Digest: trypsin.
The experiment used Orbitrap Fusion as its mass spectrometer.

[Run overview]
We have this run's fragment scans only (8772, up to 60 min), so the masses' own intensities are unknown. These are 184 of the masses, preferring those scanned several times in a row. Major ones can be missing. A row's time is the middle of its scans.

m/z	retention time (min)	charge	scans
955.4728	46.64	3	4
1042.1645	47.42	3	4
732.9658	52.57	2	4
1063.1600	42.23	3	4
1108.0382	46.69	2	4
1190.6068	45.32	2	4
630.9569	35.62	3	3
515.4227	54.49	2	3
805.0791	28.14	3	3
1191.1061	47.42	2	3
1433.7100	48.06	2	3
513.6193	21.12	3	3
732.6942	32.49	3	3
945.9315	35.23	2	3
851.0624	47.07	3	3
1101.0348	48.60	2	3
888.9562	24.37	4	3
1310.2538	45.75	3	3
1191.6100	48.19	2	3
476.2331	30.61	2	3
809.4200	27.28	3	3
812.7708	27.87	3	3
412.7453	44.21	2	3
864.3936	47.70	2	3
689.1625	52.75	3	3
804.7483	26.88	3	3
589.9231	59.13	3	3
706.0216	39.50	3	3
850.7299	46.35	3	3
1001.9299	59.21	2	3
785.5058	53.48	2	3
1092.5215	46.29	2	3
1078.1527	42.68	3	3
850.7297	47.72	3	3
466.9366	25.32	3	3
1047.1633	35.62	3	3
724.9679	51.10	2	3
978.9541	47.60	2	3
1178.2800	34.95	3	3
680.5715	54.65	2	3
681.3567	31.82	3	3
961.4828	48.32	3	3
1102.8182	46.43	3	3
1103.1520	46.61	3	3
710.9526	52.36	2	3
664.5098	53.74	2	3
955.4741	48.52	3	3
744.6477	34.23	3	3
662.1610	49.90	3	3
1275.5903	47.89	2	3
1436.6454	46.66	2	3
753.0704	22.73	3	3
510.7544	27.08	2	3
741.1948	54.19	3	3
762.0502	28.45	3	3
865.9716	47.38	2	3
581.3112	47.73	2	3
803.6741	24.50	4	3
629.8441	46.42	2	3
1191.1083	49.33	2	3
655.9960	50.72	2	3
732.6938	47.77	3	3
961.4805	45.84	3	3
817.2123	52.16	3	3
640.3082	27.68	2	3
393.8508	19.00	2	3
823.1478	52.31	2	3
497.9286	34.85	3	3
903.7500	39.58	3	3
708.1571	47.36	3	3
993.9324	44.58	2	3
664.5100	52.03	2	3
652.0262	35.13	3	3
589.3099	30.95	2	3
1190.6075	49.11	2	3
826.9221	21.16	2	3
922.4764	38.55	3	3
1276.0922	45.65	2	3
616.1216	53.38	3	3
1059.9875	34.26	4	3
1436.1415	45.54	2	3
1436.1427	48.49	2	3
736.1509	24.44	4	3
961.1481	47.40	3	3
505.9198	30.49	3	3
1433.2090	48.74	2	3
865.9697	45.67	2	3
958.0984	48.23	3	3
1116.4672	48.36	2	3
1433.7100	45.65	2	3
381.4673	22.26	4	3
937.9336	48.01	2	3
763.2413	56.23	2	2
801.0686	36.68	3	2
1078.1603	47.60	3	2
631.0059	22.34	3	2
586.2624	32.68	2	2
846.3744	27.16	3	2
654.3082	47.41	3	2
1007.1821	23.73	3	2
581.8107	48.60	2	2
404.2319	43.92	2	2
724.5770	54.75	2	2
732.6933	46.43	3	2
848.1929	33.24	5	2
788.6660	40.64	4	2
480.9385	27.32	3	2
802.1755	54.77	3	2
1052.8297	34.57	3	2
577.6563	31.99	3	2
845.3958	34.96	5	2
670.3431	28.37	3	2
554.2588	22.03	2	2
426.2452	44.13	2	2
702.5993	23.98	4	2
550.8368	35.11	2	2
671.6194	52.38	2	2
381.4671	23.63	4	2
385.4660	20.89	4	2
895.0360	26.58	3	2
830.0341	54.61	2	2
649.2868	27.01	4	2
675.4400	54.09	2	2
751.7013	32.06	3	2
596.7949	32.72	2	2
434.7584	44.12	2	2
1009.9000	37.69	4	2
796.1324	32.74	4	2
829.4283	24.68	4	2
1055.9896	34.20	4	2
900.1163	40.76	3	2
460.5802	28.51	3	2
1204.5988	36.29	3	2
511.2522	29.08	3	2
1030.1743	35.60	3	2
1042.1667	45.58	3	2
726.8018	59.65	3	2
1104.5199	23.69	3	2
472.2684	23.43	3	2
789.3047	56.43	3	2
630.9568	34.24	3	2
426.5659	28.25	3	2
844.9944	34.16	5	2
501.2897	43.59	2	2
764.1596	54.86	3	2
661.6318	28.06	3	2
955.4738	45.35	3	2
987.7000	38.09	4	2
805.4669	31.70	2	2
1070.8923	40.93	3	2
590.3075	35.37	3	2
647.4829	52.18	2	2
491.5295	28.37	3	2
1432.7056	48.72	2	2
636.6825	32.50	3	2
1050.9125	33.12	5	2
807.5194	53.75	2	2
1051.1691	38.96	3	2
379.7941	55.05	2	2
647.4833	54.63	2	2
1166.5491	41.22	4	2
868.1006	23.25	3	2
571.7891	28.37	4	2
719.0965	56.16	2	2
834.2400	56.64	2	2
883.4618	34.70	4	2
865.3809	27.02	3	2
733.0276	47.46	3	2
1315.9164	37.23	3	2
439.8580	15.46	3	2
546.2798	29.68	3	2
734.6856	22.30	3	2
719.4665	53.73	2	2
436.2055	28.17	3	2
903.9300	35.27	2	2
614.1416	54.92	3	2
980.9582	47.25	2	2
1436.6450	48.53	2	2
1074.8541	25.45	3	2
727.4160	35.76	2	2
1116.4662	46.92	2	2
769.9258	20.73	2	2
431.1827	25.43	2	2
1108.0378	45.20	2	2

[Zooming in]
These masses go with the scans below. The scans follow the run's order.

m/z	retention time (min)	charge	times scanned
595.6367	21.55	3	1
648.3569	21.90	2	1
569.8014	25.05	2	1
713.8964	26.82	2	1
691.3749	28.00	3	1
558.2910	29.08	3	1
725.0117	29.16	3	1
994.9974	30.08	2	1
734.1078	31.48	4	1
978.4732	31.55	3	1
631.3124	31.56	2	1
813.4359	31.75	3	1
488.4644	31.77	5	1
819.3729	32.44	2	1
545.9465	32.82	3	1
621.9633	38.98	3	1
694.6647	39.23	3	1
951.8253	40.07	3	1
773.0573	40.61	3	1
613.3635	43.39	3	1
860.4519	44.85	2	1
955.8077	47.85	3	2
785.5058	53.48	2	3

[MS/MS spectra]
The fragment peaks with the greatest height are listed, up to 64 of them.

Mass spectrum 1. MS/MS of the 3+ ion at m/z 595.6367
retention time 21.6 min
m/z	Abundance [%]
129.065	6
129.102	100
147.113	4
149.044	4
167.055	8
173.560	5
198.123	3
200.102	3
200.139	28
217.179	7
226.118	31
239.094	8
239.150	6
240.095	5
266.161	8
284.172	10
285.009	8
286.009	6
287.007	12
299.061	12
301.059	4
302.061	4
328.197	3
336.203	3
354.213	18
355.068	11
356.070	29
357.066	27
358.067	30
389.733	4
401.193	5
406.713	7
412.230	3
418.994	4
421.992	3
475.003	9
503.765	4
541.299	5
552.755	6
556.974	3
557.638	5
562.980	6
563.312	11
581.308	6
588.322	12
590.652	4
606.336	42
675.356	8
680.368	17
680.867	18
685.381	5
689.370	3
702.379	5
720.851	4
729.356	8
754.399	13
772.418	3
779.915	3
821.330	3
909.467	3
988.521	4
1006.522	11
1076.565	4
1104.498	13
Sequence: GAAKPQKPPHS[Phospho]PPQHK
How sure: confident
Other candidates: none found
Matched peaks:
m/z 129.07: b2
m/z 129.10: y1-H2O
m/z 147.11: y1
m/z 200.10: b3
m/z 266.16: y2-H2O
m/z 284.17: y2
m/z 328.20: b4
m/z 354.21: internal KPQ
m/z 389.73: b8²⁺
m/z 406.71: y7-H3PO4²⁺
m/z 412.23: y3
m/z 503.77: y9-H3PO4²⁺
m/z 541.30: b11-H3PO4²⁺
m/z 552.76: y9²⁺
m/z 562.98: precursor-H3PO4³⁺
m/z 563.31: precursor-H3PO4³⁺+i
m/z 606.34: y5
m/z 675.36: y6-H3PO4
m/z 680.37: y12-H3PO4²⁺
m/z 680.87: y12-H3PO4²⁺+i
m/z 685.38: internal PQKPPH
m/z 702.38: b14-H3PO4²⁺
m/z 729.36: y12²⁺
m/z 909.47: y8-H3PO4
m/z 1006.52: y9-H3PO4
m/z 1104.50: y9

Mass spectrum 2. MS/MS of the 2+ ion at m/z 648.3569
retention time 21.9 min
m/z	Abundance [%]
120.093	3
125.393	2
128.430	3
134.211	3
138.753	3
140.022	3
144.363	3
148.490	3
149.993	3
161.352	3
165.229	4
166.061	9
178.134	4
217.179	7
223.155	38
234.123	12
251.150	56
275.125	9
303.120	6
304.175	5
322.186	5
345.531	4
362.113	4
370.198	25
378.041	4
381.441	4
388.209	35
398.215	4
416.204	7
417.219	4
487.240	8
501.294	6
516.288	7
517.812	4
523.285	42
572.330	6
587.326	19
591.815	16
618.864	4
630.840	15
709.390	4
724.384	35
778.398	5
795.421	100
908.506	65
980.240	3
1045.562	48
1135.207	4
Sequence: LHHIAHAVQNR
How sure: confident
Other candidates: none found
Matched peaks:
m/z 223.16: a2
m/z 251.15: b2
m/z 275.13: internal HH
m/z 322.19: internal HIA
m/z 370.20: b3-H2O
m/z 388.21: b3
m/z 398.22: y7²⁺
m/z 417.22: y3
m/z 501.29: b4
m/z 516.29: y4
m/z 523.29: y9²⁺
m/z 572.33: b5
m/z 587.33: y5
m/z 591.82: y10²⁺
m/z 709.39: b6
m/z 724.38: y6
m/z 778.40: y7-NH3
m/z 795.42: y7
m/z 908.51: y8
m/z 1045.56: y9

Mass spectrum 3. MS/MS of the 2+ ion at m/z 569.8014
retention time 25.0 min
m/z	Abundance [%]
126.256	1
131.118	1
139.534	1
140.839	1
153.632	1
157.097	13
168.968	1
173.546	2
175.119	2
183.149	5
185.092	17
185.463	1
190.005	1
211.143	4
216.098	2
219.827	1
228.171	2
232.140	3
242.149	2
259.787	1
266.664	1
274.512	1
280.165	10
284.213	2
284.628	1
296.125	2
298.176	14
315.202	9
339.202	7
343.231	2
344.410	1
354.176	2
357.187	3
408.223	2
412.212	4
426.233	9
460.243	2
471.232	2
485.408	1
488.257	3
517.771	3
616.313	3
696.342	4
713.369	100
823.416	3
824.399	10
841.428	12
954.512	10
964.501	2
Sequence: SPLQPQQQGR
How sure: confident
Other candidates: none found
Matched peaks:
m/z 157.10: a2
m/z 175.12: y1
m/z 183.15: internal PL-CO
m/z 185.09: b2
m/z 211.14: internal PL
m/z 232.14: y2
m/z 242.15: internal LQ
m/z 280.17: b3-H2O
m/z 298.18: b3
m/z 339.20: internal PLQ
m/z 354.18: internal QPQ
m/z 357.19: y6²⁺
m/z 408.22: b4-H2O
m/z 426.23: b4
m/z 471.23: y4-NH3
m/z 488.26: y4
m/z 517.77: y9-NH3²⁺
m/z 616.31: y5
m/z 696.34: y6-NH3
m/z 713.37: y6
m/z 824.40: y7-NH3
m/z 841.43: y7
m/z 954.51: y8

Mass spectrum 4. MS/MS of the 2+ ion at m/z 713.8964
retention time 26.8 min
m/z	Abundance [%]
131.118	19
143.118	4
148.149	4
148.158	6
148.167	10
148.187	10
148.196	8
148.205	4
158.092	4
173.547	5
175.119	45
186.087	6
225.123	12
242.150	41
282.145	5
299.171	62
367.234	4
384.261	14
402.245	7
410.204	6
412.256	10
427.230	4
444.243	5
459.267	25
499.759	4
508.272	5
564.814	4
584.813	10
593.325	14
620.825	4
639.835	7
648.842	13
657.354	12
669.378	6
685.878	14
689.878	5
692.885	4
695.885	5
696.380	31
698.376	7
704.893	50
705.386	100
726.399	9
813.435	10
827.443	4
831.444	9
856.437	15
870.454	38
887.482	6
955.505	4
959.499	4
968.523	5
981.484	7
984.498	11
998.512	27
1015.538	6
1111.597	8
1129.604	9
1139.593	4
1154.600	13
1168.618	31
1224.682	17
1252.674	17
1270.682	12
Sequence: LQGLQGSGGR[Methyl]GGGLR
How sure: probable
Other candidates: none found
Matched peaks:
m/z 158.09: y1-NH3
m/z 175.12: y1
m/z 186.09: internal QG
m/z 225.12: b2-NH3
m/z 242.15: b2
m/z 282.15: b3-NH3
m/z 299.17: b3
m/z 384.26: a4
m/z 402.25: y4
m/z 412.26: b4
m/z 427.23: internal QGLQ
m/z 444.24: y10²⁺
m/z 459.27: y5
m/z 499.76: y11-NH3²⁺
m/z 508.27: y11²⁺
m/z 564.81: y12²⁺
m/z 584.81: y13-NH3²⁺
m/z 593.33: y13²⁺
m/z 648.84: y14-NH3²⁺
m/z 657.35: y14²⁺
m/z 669.38: y7-NH3
m/z 704.89: precursor-H2O²⁺
m/z 705.39: precursor-NH3²⁺
m/z 726.40: y8-NH3
m/z 813.44: y9-NH3
m/z 870.45: y10-NH3
m/z 887.48: y10
m/z 968.52: b10
m/z 998.51: y11-NH3
m/z 1015.54: y11
m/z 1111.60: y12-NH3
m/z 1139.59: b13
m/z 1168.62: y13-NH3
m/z 1224.68: a14
m/z 1252.67: b14

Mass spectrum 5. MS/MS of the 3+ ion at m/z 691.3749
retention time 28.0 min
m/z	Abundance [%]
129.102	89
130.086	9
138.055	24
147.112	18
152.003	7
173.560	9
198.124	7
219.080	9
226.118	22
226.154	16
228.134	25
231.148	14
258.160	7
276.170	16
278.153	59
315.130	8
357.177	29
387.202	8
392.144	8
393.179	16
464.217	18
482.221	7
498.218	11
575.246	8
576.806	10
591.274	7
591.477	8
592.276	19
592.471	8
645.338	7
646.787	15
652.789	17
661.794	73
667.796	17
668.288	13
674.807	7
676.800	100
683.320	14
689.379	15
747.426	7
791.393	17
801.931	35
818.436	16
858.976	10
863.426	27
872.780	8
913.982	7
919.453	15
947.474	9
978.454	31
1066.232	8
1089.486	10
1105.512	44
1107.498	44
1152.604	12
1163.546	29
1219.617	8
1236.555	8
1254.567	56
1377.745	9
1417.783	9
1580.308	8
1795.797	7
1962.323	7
Sequence: VQEIPQPKPVNHSLEAASK
How sure: probable
Other candidates: none found
Matched peaks:
m/z 129.10: y1-H2O
m/z 130.09: y1-NH3
m/z 147.11: y1
m/z 228.13: b2
m/z 357.18: b3
m/z 576.81: y11²⁺
m/z 689.38: y13²⁺
m/z 801.93: y15²⁺
m/z 913.98: y17-H2O²⁺
m/z 1152.60: y11
m/z 1377.75: y13

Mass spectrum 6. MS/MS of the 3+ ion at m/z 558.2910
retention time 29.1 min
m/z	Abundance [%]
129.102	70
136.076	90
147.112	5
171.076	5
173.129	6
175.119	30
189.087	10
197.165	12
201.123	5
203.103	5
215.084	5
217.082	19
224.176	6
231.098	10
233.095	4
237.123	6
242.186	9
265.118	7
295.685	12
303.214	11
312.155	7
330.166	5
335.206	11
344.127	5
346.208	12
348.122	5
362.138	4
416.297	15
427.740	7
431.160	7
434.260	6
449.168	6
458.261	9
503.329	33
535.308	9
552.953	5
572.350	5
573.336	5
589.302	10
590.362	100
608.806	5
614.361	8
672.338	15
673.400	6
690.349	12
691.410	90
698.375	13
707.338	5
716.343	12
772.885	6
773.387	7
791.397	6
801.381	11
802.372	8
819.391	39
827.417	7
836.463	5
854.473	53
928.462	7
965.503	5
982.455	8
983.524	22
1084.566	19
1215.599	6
Sequence: KLSEMTEYTSSLKR
How sure: confident
Other candidates: none found
Matched peaks:
m/z 136.08: imm(Y)
m/z 171.08: internal TS-H2O
m/z 173.13: internal LS-CO
m/z 175.12: y1
m/z 189.09: internal TS
m/z 201.12: internal LS
m/z 203.10: internal TE-CO
m/z 215.08: internal MT-H2O
m/z 217.08: internal SE
m/z 224.18: b2-H2O
m/z 231.10: internal TE
m/z 233.10: internal MT
m/z 237.12: internal YT-CO
m/z 242.19: b2
m/z 265.12: internal YT
m/z 295.69: y5²⁺
m/z 303.21: y2
m/z 312.16: internal LSE-H2O
m/z 330.17: internal LSE
m/z 344.13: internal EMT-H2O
m/z 346.21: y6²⁺
m/z 348.12: internal SEM
m/z 362.14: internal EMT
m/z 416.30: y3
m/z 427.74: y7²⁺
m/z 449.17: internal SEMT
m/z 458.26: b4
m/z 503.33: y4
m/z 572.35: y5-H2O
m/z 573.34: y5-NH3
m/z 589.30: b5
m/z 590.36: y5
m/z 672.34: b6-H2O
m/z 673.40: y6-H2O
m/z 690.35: b6
m/z 691.41: y6
m/z 707.34: y12-H2O²⁺
m/z 716.34: y12²⁺
m/z 772.89: y13²⁺
m/z 773.39: y13²⁺+i
m/z 791.40: a7
m/z 801.38: b7-H2O
m/z 802.37: b7-NH3
m/z 819.39: b7
m/z 836.46: y7-H2O
m/z 854.47: y7
m/z 965.50: y8-H2O
m/z 982.46: b8
m/z 983.52: y8
m/z 1084.57: y9
m/z 1215.60: y10

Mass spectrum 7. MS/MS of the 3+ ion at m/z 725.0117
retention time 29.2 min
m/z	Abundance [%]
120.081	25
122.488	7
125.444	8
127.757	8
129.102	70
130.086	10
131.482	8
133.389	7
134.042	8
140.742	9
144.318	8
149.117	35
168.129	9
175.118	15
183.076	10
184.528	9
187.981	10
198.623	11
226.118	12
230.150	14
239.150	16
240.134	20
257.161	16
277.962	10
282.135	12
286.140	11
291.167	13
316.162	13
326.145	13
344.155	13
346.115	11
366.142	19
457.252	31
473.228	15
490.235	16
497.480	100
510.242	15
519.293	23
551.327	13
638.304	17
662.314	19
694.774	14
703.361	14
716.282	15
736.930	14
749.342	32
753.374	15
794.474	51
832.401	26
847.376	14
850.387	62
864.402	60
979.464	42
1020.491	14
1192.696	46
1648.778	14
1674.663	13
Sequence: TKSETGVEFSSGITSNQESGK
How sure: confident
Other candidates: none found
Matched peaks:
m/z 120.08: imm(F)
m/z 129.10: y1-H2O
m/z 130.09: y1-NH3
m/z 230.15: b2
m/z 286.14: internal GVE
m/z 291.17: y3
m/z 473.23: y9-H2O²⁺
m/z 490.24: b9²⁺
m/z 662.31: y6
m/z 703.36: b7
m/z 749.34: y7
m/z 832.40: b8
m/z 850.39: y8
m/z 864.40: y17²⁺
m/z 979.46: b9
m/z 1020.49: y10

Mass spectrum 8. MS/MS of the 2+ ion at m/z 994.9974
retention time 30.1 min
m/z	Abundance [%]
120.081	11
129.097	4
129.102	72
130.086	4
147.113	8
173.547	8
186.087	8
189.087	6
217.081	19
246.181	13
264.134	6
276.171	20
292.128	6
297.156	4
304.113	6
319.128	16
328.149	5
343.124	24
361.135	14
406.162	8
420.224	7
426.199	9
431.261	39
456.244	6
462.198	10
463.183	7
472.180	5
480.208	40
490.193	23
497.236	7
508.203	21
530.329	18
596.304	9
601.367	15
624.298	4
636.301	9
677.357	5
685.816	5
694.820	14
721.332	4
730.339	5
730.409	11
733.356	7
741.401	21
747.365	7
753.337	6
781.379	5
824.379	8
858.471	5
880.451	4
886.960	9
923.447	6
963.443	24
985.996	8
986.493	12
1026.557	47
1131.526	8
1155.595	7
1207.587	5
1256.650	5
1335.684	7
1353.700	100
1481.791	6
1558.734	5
Sequence: SESGFKPTEPAQEAVGQVK
How sure: confident
Other candidates: none found
Matched peaks:
m/z 120.08: imm(F)
m/z 129.10: y1-H2O
m/z 130.09: y1-NH3
m/z 147.11: y1
m/z 186.09: internal GQ
m/z 189.09: a2
m/z 217.08: b2
m/z 246.18: y2
m/z 276.17: internal FK
m/z 292.13: internal SGF
m/z 297.16: internal PAQ
m/z 304.11: b3
m/z 328.15: internal PTE
m/z 343.12: b4-H2O
m/z 361.14: b4
m/z 420.22: internal SGFK
m/z 426.20: internal EPAQ
m/z 431.26: y4
m/z 456.24: internal KPTE
m/z 480.21: a5
m/z 490.19: b5-H2O
m/z 497.24: internal PAQEA
m/z 508.20: b5
m/z 530.33: y5
m/z 596.30: internal PAQEAV
m/z 601.37: y6
m/z 624.30: internal PTEPAQ
m/z 636.30: b6
m/z 677.36: y13²⁺
m/z 685.82: b13-H2O²⁺
m/z 694.82: b13²⁺
m/z 721.33: b14-H2O²⁺
m/z 730.34: b14²⁺
m/z 730.41: y7
m/z 733.36: b7
m/z 741.40: y14²⁺
m/z 858.47: y8
m/z 886.96: y17²⁺
m/z 963.44: b9
m/z 986.00: precursor-H2O²⁺
m/z 986.49: precursor-NH3²⁺
m/z 1026.56: y10
m/z 1131.53: b11
m/z 1155.60: y11
m/z 1256.65: y12
m/z 1335.68: y13-H2O
m/z 1353.70: y13
m/z 1481.79: y14
m/z 1558.73: b15

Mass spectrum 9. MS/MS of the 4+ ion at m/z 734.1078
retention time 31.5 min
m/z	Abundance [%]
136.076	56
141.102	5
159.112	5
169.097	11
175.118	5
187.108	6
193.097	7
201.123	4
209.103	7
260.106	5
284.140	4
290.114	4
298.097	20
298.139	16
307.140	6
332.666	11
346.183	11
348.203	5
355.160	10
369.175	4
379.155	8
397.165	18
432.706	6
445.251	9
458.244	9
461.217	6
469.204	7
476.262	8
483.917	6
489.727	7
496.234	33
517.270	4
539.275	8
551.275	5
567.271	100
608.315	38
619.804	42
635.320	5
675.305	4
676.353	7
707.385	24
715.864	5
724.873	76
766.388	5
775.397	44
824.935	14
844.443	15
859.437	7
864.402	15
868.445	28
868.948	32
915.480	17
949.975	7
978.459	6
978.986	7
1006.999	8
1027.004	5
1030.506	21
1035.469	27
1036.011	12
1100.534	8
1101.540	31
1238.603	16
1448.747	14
Sequence: HC[Carbamidomethyl]VVAPAEGGGYSVTPLHADAHVYVNGR
How sure: confident
Other candidates: none found
Matched peaks:
m/z 136.08: imm(Y)
m/z 141.10: internal AP-CO
m/z 159.11: internal SV-CO
m/z 169.10: internal AP
m/z 175.12: y1
m/z 187.11: internal SV
m/z 201.12: internal VT
m/z 209.10: internal HA
m/z 260.11: internal C[Carbamidomethyl]V
m/z 284.14: b5²⁺
m/z 298.10: b2
m/z 298.14: internal PAE
m/z 332.67: b6²⁺
m/z 346.18: y3
m/z 348.20: internal PLH
m/z 355.16: internal PAEG
m/z 369.18: internal APAE
m/z 379.16: b3-H2O
m/z 397.17: b3
m/z 432.71: b8²⁺
m/z 445.25: y4
m/z 458.24: y8²⁺
m/z 461.22: b9²⁺
m/z 469.20: internal PAEGGG
m/z 489.73: b10²⁺
m/z 496.23: b4
m/z 517.27: y14³⁺
m/z 539.28: a5
m/z 551.28: y10²⁺
m/z 567.27: b5
m/z 608.32: y5
m/z 619.80: y11²⁺
m/z 676.35: y12²⁺
m/z 707.39: y6
m/z 715.86: y13-H2O²⁺
m/z 724.87: y13²⁺
m/z 766.39: y14-H2O²⁺
m/z 775.40: y14²⁺
m/z 824.94: y15²⁺
m/z 844.44: y7
m/z 859.44: y16-H2O²⁺
m/z 864.40: b8
m/z 868.45: y16²⁺
m/z 868.95: y16²⁺+i
m/z 915.48: y8
m/z 949.98: y17²⁺
m/z 1007.00: y19²⁺
m/z 1027.00: y20-NH3²⁺
m/z 1030.51: y9
m/z 1035.47: b11
m/z 1101.54: y10
m/z 1238.60: y11
m/z 1448.75: y13

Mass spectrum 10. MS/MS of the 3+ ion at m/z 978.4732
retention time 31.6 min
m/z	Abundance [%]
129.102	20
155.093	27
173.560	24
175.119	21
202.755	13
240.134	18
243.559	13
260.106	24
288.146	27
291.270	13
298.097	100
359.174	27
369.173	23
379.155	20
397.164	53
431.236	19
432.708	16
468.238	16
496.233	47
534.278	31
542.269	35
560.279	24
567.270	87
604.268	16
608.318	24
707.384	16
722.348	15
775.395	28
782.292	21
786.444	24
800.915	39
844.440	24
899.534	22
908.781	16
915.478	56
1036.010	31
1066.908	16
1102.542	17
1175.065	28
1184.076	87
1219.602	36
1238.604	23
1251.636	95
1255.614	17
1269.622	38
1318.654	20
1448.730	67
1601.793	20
Same neutral mass as scan 9, at another charge and at about the same time. The peaks in common include scan 9's y1, y5, y6, y7, y8, y11, y13 and y14²⁺.
Sequence: HC[Carbamidomethyl]VVAPAEGGGYSVTPLHADAHVYVNGR
How sure: probable
Other candidates: none found
Matched peaks:
m/z 175.12: y1
m/z 240.13: internal APA
m/z 260.11: internal C[Carbamidomethyl]V
m/z 298.10: b2
m/z 359.17: b7-H2O²⁺
m/z 369.17: a3
m/z 379.16: b3-H2O
m/z 397.16: b3
m/z 432.71: b8²⁺
m/z 468.24: a4
m/z 496.23: b4
m/z 542.27: y10-H2O²⁺
m/z 567.27: b5
m/z 608.32: y5
m/z 707.38: y6
m/z 775.40: y14²⁺
m/z 844.44: y7
m/z 915.48: y8
m/z 1175.07: y23-H2O²⁺
m/z 1184.08: y23²⁺
m/z 1219.60: y24²⁺
m/z 1238.60: y11
m/z 1318.65: y26²⁺
m/z 1448.73: y13

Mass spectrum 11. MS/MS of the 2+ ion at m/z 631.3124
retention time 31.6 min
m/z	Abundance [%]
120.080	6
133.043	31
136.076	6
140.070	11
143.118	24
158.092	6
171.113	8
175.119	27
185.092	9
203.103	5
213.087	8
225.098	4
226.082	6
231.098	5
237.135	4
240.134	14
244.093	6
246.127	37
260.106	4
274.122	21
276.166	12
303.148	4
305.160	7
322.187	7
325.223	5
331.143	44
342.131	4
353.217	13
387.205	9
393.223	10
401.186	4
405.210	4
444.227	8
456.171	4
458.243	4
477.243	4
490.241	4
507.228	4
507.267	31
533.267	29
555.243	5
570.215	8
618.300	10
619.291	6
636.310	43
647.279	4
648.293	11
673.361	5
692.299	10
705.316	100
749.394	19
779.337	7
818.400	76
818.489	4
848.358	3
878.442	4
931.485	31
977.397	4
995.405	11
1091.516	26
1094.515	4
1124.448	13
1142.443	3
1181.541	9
Sequence: AVC[Carbamidomethyl]LIGDQETR
How sure: confident
Other candidates: none found
Matched peaks:
m/z 133.04: imm(C(cam))
m/z 143.12: a2
m/z 158.09: y1-NH3
m/z 171.11: b2
m/z 175.12: y1
m/z 244.09: internal DQ
m/z 246.13: internal C[Carbamidomethyl]L-CO
m/z 260.11: internal VC[Carbamidomethyl]
m/z 274.12: internal C[Carbamidomethyl]L
m/z 276.17: y2
m/z 303.15: a3
m/z 331.14: b3
m/z 387.21: internal C[Carbamidomethyl]LI
m/z 401.19: y7-NH3²⁺
m/z 405.21: y3
m/z 444.23: b4
m/z 533.27: y4
m/z 648.29: y5
m/z 705.32: y6
m/z 818.40: y7
m/z 931.49: y8
m/z 1091.52: y9
Looks chimeric with: ETENVHSSEEIENAFR (3+, m/z 630.95): b2 231.10, y2 322.19, y3 393.22, y4 507.27, y5 636.31, y6 749.39, y7 878.44, y9 1094.52, y10 1181.54

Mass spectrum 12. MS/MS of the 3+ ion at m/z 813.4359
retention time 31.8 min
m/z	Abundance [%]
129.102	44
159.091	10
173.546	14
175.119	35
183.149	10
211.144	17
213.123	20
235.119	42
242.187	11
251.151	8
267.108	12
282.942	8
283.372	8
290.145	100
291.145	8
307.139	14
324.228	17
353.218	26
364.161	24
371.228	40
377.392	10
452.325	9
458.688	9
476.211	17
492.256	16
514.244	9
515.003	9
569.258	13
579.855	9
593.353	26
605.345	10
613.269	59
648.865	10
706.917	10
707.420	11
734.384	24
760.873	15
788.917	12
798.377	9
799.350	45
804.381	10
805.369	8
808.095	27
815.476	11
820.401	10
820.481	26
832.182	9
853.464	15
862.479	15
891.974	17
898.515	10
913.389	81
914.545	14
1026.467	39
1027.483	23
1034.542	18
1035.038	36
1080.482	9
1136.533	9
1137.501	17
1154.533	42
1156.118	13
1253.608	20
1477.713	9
Sequence: KLEPHEKPLLVQLNWHADDR
How sure: confident
Other candidates: none found
Matched peaks:
m/z 159.09: imm(W)
m/z 175.12: y1
m/z 183.15: internal PL-CO
m/z 211.14: internal PL
m/z 235.12: internal PH
m/z 242.19: b2
m/z 267.11: internal HE
m/z 290.15: y2
m/z 307.14: y5²⁺
m/z 324.23: internal PLL
m/z 353.22: b3-H2O
m/z 364.16: internal EPH
m/z 371.23: b3
m/z 452.33: internal KPLL
m/z 476.21: y4
m/z 492.26: internal PHEK
m/z 569.26: y9-NH3²⁺
m/z 593.35: b10²⁺
m/z 605.35: b5
m/z 613.27: y5
m/z 706.92: b12²⁺
m/z 707.42: b12²⁺+i
m/z 734.38: b6
m/z 788.92: y13²⁺
m/z 799.35: y6
m/z 820.48: b14²⁺
m/z 862.48: b7
m/z 913.39: y7
m/z 1026.47: y8
m/z 1034.54: y17²⁺
m/z 1035.04: y17²⁺+i
m/z 1136.53: y9-H2O
m/z 1137.50: y9-NH3
m/z 1154.53: y9
m/z 1253.61: y10

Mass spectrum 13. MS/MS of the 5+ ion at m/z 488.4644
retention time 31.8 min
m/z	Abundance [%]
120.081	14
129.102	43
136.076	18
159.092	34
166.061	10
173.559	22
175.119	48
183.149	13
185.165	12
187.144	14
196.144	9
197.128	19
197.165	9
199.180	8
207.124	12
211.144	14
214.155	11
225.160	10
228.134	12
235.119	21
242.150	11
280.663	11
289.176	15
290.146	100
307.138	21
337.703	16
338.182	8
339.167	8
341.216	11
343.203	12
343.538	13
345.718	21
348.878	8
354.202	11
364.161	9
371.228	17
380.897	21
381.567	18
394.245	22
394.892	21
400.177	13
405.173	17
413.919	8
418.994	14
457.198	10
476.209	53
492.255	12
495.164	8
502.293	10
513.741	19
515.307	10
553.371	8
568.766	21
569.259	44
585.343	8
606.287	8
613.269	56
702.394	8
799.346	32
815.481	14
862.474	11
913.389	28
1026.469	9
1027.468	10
The same neutral mass as scan 12, at another charge and at about the same time. Shared peaks include that scan's y1, y2, y4, y5, y5²⁺, y6, y7 and y8.
Sequence: KLEPHEKPLLVQLNWHADDR
How sure: confident
Other candidates: none found
Matched peaks:
m/z 159.09: imm(W)
m/z 175.12: y1
m/z 183.15: internal PL-CO
m/z 207.12: internal PH-CO
m/z 211.14: internal PL
m/z 214.16: internal QL-CO
m/z 225.16: b2-NH3
m/z 228.13: internal VQ
m/z 235.12: internal PH
m/z 242.15: internal QL
m/z 290.15: y2
m/z 307.14: y5²⁺
m/z 341.22: internal LVQ
m/z 354.20: b3-NH3
m/z 364.16: internal EPH
m/z 371.23: b3
m/z 400.18: y6²⁺
m/z 405.17: y3
m/z 457.20: y7²⁺
m/z 476.21: y4
m/z 492.26: internal PHEK
m/z 513.74: y8²⁺
m/z 568.77: y9-H2O²⁺
m/z 569.26: y9-NH3²⁺
m/z 613.27: y5
m/z 702.39: internal PHEKPL
m/z 799.35: y6
m/z 862.47: b7
m/z 913.39: y7
m/z 1026.47: y8
m/z 1027.47: y8+i

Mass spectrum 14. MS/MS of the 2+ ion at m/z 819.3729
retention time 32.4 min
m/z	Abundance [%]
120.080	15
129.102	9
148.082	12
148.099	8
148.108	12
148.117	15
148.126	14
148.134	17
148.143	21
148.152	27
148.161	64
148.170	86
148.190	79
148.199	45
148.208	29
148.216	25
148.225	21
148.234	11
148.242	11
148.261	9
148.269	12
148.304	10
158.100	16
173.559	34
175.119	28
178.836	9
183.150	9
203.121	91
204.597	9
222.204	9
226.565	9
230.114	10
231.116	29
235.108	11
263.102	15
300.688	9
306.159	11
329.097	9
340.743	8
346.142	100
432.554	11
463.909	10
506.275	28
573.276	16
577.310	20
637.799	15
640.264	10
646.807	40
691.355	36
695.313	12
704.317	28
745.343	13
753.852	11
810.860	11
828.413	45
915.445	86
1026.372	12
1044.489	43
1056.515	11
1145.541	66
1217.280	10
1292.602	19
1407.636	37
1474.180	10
Sequence: MVDFTESHNASIMR
How sure: confident
Other candidates: none found
Matched peaks:
m/z 120.08: imm(F)
m/z 175.12: y1
m/z 203.12: a2
m/z 231.12: b2
m/z 235.11: internal DF-CO
m/z 263.10: internal DF
m/z 306.16: y2
m/z 346.14: b3
m/z 506.28: y4
m/z 573.28: y10²⁺
m/z 577.31: y5
m/z 637.80: y11-H2O²⁺
m/z 646.81: y11²⁺
m/z 691.36: y6
m/z 695.31: y12-H2O²⁺
m/z 704.32: y12²⁺
m/z 745.34: y13-NH3²⁺
m/z 753.85: y13²⁺
m/z 810.86: precursor-NH3²⁺
m/z 828.41: y7
m/z 915.45: y8
m/z 1044.49: y9
m/z 1145.54: y10
m/z 1292.60: y11
m/z 1407.64: y12

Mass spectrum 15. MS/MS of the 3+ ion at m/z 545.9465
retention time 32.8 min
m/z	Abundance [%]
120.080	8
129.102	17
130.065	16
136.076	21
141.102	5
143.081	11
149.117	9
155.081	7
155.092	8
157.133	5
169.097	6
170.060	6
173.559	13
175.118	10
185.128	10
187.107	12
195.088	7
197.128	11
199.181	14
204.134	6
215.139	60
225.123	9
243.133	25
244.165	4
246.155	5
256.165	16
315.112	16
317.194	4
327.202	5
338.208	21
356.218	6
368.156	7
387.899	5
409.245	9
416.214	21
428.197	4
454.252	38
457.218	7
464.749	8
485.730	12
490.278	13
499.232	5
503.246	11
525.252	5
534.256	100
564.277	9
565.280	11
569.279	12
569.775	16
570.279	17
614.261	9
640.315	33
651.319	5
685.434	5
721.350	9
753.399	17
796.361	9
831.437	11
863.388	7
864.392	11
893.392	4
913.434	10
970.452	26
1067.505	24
Sequence: ELLAAAPGC[Carbamidomethyl]LADHAAR
How sure: confident
Other candidates: none found
Matched peaks:
m/z 141.10: internal AP-CO
m/z 143.08: internal AA
m/z 155.08: internal PG
m/z 157.13: internal LA-CO
m/z 169.10: internal AP
m/z 175.12: y1
m/z 185.13: internal LA
m/z 215.14: a2
m/z 225.12: b2-H2O
m/z 243.13: b2
m/z 246.16: y2
m/z 256.17: internal LAA
m/z 315.11: internal PGC[Carbamidomethyl]
m/z 317.19: y3
m/z 327.20: internal LAAA
m/z 338.21: b3-H2O
m/z 356.22: b3
m/z 409.25: b4-H2O
m/z 428.20: internal PGC[Carbamidomethyl]L
m/z 454.25: y4
m/z 457.22: y8²⁺
m/z 485.73: y9²⁺
m/z 499.23: internal PGC[Carbamidomethyl]LA
m/z 525.25: y10-H2O²⁺
m/z 534.26: y10²⁺
m/z 569.28: y5
m/z 569.78: y11²⁺
m/z 570.28: y11²⁺+i
m/z 614.26: internal PGC[Carbamidomethyl]LAD
m/z 640.32: y6
m/z 651.32: b13-H2O²⁺
m/z 753.40: y7
m/z 913.43: y8
m/z 970.45: y9
m/z 1067.51: y10

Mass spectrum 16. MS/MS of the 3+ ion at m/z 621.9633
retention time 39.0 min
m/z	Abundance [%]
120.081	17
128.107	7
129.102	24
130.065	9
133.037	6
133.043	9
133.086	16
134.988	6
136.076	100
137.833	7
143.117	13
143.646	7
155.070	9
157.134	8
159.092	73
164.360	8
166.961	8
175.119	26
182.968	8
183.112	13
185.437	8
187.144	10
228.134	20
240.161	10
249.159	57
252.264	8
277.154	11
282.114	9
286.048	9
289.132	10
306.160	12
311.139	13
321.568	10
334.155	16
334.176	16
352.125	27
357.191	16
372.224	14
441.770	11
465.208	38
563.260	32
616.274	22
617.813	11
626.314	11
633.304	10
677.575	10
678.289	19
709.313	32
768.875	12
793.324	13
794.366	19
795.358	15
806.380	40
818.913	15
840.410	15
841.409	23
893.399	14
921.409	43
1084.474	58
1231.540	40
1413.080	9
Sequence: IYGIWFYDKDEC[Carbamidomethyl]VR
How sure: confident
Other candidates: none found
Matched peaks:
m/z 120.08: imm(F)
m/z 133.04: imm(C(cam))
m/z 136.08: imm(Y)
m/z 159.09: imm(W)
m/z 175.12: y1
m/z 249.16: a2
m/z 277.15: b2
m/z 306.16: internal WF-CO
m/z 311.14: internal FY
m/z 334.16: internal WF
m/z 334.18: b3
m/z 357.19: internal GIW
m/z 563.26: y4
m/z 616.27: y9²⁺
m/z 678.29: y5
m/z 709.31: y10²⁺
m/z 794.37: y12²⁺
m/z 806.38: y6
m/z 921.41: y7
m/z 1084.47: y8
m/z 1231.54: y9

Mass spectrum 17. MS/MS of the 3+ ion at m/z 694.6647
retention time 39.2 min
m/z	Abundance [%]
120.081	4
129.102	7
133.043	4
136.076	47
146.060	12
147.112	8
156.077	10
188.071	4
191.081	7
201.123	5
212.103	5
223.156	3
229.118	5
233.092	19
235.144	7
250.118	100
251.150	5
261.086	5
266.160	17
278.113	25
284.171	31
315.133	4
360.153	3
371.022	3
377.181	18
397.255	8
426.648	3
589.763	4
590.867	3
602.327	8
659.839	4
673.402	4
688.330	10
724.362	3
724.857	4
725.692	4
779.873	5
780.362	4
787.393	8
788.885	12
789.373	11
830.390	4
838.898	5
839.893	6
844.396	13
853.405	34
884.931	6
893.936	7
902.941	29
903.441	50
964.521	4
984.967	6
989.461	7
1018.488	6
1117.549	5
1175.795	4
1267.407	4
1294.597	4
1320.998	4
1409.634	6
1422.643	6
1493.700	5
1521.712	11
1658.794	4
Sequence: NYVEEEDRFLVC[Carbamidomethyl]MLHK
How sure: confident
Other candidates: none found
Matched peaks:
m/z 120.08: imm(F)
m/z 129.10: y1-H2O
m/z 133.04: imm(C(cam))
m/z 136.08: imm(Y)
m/z 147.11: y1
m/z 201.12: internal VE-CO
m/z 223.16: internal LH-CO
m/z 229.12: internal VE
m/z 250.12: a2
m/z 251.15: internal LH
m/z 261.09: b2-NH3
m/z 266.16: y2-H2O
m/z 278.11: b2
m/z 284.17: y2
m/z 360.15: b3-NH3
m/z 377.18: b3
m/z 397.26: y3
m/z 602.33: y9²⁺
m/z 659.84: y10²⁺
m/z 688.33: y5
m/z 724.36: y11²⁺
m/z 779.87: y12-H2O²⁺
m/z 787.39: y6
m/z 788.89: y12²⁺
m/z 844.40: y13-H2O²⁺
m/z 853.41: y13²⁺
m/z 893.94: y14-H2O²⁺
m/z 902.94: y14²⁺
m/z 903.44: y14²⁺+i

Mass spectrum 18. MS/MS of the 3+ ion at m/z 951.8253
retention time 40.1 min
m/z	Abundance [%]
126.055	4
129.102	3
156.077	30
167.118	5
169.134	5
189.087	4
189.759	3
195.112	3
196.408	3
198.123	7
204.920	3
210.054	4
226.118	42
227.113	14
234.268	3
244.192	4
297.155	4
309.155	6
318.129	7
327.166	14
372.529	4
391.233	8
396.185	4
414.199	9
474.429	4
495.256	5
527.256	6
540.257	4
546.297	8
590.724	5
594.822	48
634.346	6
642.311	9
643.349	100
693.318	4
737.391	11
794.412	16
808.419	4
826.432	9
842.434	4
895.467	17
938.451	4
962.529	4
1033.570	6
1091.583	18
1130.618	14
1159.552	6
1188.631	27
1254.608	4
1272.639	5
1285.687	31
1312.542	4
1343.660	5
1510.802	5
Sequence: TSELSPQTSVELAPQPPPVTGPIGSGVAH
How sure: confident
Other candidates: none found
Matched peaks:
m/z 156.08: y1
m/z 167.12: internal PP-CO
m/z 189.09: b2
m/z 195.11: internal PP
m/z 198.12: internal PQ-CO
m/z 226.12: internal PQ
m/z 227.11: y2
m/z 297.16: internal APQ
m/z 309.16: internal PQT-H2O
m/z 318.13: b3
m/z 327.17: internal PQT
m/z 391.23: internal PPPV
m/z 414.20: internal SPQT
m/z 527.26: y6
m/z 546.30: y12²⁺
m/z 594.82: y13²⁺
m/z 634.35: y14-H2O²⁺
m/z 642.31: internal PQTSVE
m/z 643.35: y14²⁺
m/z 737.39: y8
m/z 794.41: y9
m/z 895.47: y10
m/z 1091.58: y12
m/z 1159.55: b11
m/z 1188.63: y13
m/z 1254.61: b12-H2O
m/z 1272.64: b12
m/z 1285.69: y14
m/z 1343.66: b13
m/z 1510.80: y16

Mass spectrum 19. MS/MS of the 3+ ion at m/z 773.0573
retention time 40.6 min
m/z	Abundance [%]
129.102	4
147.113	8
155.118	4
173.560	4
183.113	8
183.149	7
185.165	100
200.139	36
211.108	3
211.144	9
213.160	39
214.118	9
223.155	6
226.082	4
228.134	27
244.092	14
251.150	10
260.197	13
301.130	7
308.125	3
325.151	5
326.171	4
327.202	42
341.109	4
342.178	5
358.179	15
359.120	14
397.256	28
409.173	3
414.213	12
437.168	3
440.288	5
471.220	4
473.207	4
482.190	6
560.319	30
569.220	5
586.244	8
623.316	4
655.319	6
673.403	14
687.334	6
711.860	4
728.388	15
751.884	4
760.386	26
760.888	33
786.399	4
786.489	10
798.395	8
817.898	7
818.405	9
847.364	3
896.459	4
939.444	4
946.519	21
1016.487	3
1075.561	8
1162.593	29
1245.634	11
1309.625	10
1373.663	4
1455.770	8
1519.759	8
Sequence: LVNLNEDPLM[Oxidation]SEC[Carbamidomethyl]LLYHIK
How sure: confident
Other candidates: none found
Matched peaks:
m/z 129.10: y1-H2O
m/z 147.11: y1
m/z 183.15: internal PL-CO
m/z 185.17: a2
m/z 200.14: internal NL-CO
m/z 211.14: internal PL
m/z 213.16: b2
m/z 214.12: internal VN
m/z 223.16: internal HI-CO
m/z 226.08: internal NE-H2O
m/z 228.13: internal NL
m/z 244.09: internal NE
m/z 251.15: internal HI
m/z 260.20: y2
m/z 301.13: internal YH
m/z 326.17: internal DPL
m/z 327.20: b3
m/z 341.11: internal NED-H2O
m/z 342.18: internal NLN
m/z 358.18: internal PLM[Oxidation]
m/z 359.12: internal NED
m/z 397.26: y3
m/z 414.21: internal LYH
m/z 440.29: b4
m/z 471.22: internal NLNE
m/z 473.21: internal DPLM[Oxidation]
m/z 560.32: y4
m/z 623.32: y10-CH4SO²⁺
m/z 655.32: y10²⁺
m/z 673.40: y5
m/z 711.86: y11²⁺
m/z 728.39: y12-CH4SO²⁺
m/z 760.39: y12²⁺
m/z 760.89: y12²⁺+i
m/z 786.49: y6
m/z 798.40: b7
m/z 817.90: y13²⁺
m/z 818.41: y13²⁺+i
m/z 939.44: y15²⁺
m/z 946.52: y7
m/z 1075.56: y8
m/z 1162.59: y9
m/z 1245.63: y10-CH4SO
m/z 1309.63: y10
m/z 1455.77: y12-CH4SO
m/z 1519.76: y12

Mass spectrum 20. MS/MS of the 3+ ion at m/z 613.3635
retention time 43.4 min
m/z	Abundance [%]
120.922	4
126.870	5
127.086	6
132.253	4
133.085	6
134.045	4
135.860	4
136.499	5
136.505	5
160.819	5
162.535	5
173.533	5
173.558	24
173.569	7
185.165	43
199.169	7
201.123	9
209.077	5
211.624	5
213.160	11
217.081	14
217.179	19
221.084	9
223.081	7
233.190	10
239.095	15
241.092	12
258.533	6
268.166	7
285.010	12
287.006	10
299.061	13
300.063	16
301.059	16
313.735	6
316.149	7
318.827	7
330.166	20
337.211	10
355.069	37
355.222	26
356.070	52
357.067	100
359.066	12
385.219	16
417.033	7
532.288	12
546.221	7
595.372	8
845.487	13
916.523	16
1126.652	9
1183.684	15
Sequence: LVTDLLGPLATLVFHTK
How sure: probable
Other candidates: none found
Matched peaks:
m/z 185.17: a2
m/z 213.16: b2
m/z 385.22: y3
m/z 532.29: y4
m/z 845.49: y7
m/z 916.52: y8
m/z 1126.65: y10
m/z 1183.68: y11

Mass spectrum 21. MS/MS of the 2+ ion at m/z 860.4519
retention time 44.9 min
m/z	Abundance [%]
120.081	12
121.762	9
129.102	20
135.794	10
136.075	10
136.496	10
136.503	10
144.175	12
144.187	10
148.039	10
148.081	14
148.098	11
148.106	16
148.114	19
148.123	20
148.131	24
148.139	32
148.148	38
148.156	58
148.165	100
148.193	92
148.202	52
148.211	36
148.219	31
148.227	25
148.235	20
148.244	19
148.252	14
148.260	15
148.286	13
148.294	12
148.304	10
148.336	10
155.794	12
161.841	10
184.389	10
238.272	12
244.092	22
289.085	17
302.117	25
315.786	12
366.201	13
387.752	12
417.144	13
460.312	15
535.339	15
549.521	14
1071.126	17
Sequence: [Acetyl]-MDQFEQLINVSLLK
How sure: possible
Other candidates: none found
Matched peaks:
m/z 120.08: imm(F)
m/z 129.10: y1-H2O
m/z 289.09: b2
m/z 417.14: b3
m/z 460.31: y4

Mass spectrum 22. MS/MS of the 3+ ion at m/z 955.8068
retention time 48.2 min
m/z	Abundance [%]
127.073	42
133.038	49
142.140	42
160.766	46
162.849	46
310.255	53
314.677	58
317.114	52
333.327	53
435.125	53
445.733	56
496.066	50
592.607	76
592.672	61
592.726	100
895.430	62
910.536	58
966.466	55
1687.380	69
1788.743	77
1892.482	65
Sequence: unidentified

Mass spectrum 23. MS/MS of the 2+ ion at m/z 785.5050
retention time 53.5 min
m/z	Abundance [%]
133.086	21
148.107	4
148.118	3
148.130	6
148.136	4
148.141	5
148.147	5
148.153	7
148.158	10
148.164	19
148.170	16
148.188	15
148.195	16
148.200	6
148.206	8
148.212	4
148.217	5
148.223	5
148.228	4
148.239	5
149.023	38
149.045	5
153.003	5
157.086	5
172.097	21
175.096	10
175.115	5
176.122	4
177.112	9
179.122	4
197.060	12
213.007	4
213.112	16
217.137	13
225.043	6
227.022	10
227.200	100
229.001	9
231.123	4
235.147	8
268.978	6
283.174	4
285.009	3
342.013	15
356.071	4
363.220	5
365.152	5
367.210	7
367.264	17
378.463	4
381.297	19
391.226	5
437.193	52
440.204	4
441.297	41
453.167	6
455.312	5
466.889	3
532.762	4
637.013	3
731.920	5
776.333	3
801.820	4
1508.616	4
Sequence: no confident match

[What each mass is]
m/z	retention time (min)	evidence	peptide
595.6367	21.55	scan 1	GAAKPQKPPHS[Phospho]PPQHK
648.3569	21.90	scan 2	LHHIAHAVQNR
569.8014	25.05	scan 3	SPLQPQQQGR
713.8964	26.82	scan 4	LQGLQGSGGR[Methyl]GGGLR
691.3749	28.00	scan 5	VQEIPQPKPVNHSLEAASK
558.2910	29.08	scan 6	KLSEMTEYTSSLKR
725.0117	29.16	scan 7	TKSETGVEFSSGITSNQESGK
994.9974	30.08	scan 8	SESGFKPTEPAQEAVGQVK
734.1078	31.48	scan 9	HC[Carbamidomethyl]VVAPAEGGGYSVTPLHADAHVYVNGR
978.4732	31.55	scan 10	HC[Carbamidomethyl]VVAPAEGGGYSVTPLHADAHVYVNGR
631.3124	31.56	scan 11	AVC[Carbamidomethyl]LIGDQETR
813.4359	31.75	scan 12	KLEPHEKPLLVQLNWHADDR
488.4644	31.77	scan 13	KLEPHEKPLLVQLNWHADDR
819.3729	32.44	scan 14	MVDFTESHNASIMR
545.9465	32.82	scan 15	ELLAAAPGC[Carbamidomethyl]LADHAAR
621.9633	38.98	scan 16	IYGIWFYDKDEC[Carbamidomethyl]VR
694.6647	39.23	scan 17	NYVEEEDRFLVC[Carbamidomethyl]MLHK
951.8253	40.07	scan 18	TSELSPQTSVELAPQPPPVTGPIGSGVAH
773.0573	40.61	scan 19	LVNLNEDPLM[Oxidation]SEC[Carbamidomethyl]LLYHIK
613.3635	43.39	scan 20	LVTDLLGPLATLVFHTK
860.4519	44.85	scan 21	[Acetyl]-MDQFEQLINVSLLK (uncertain)
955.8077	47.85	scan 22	unknown
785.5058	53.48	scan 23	unknown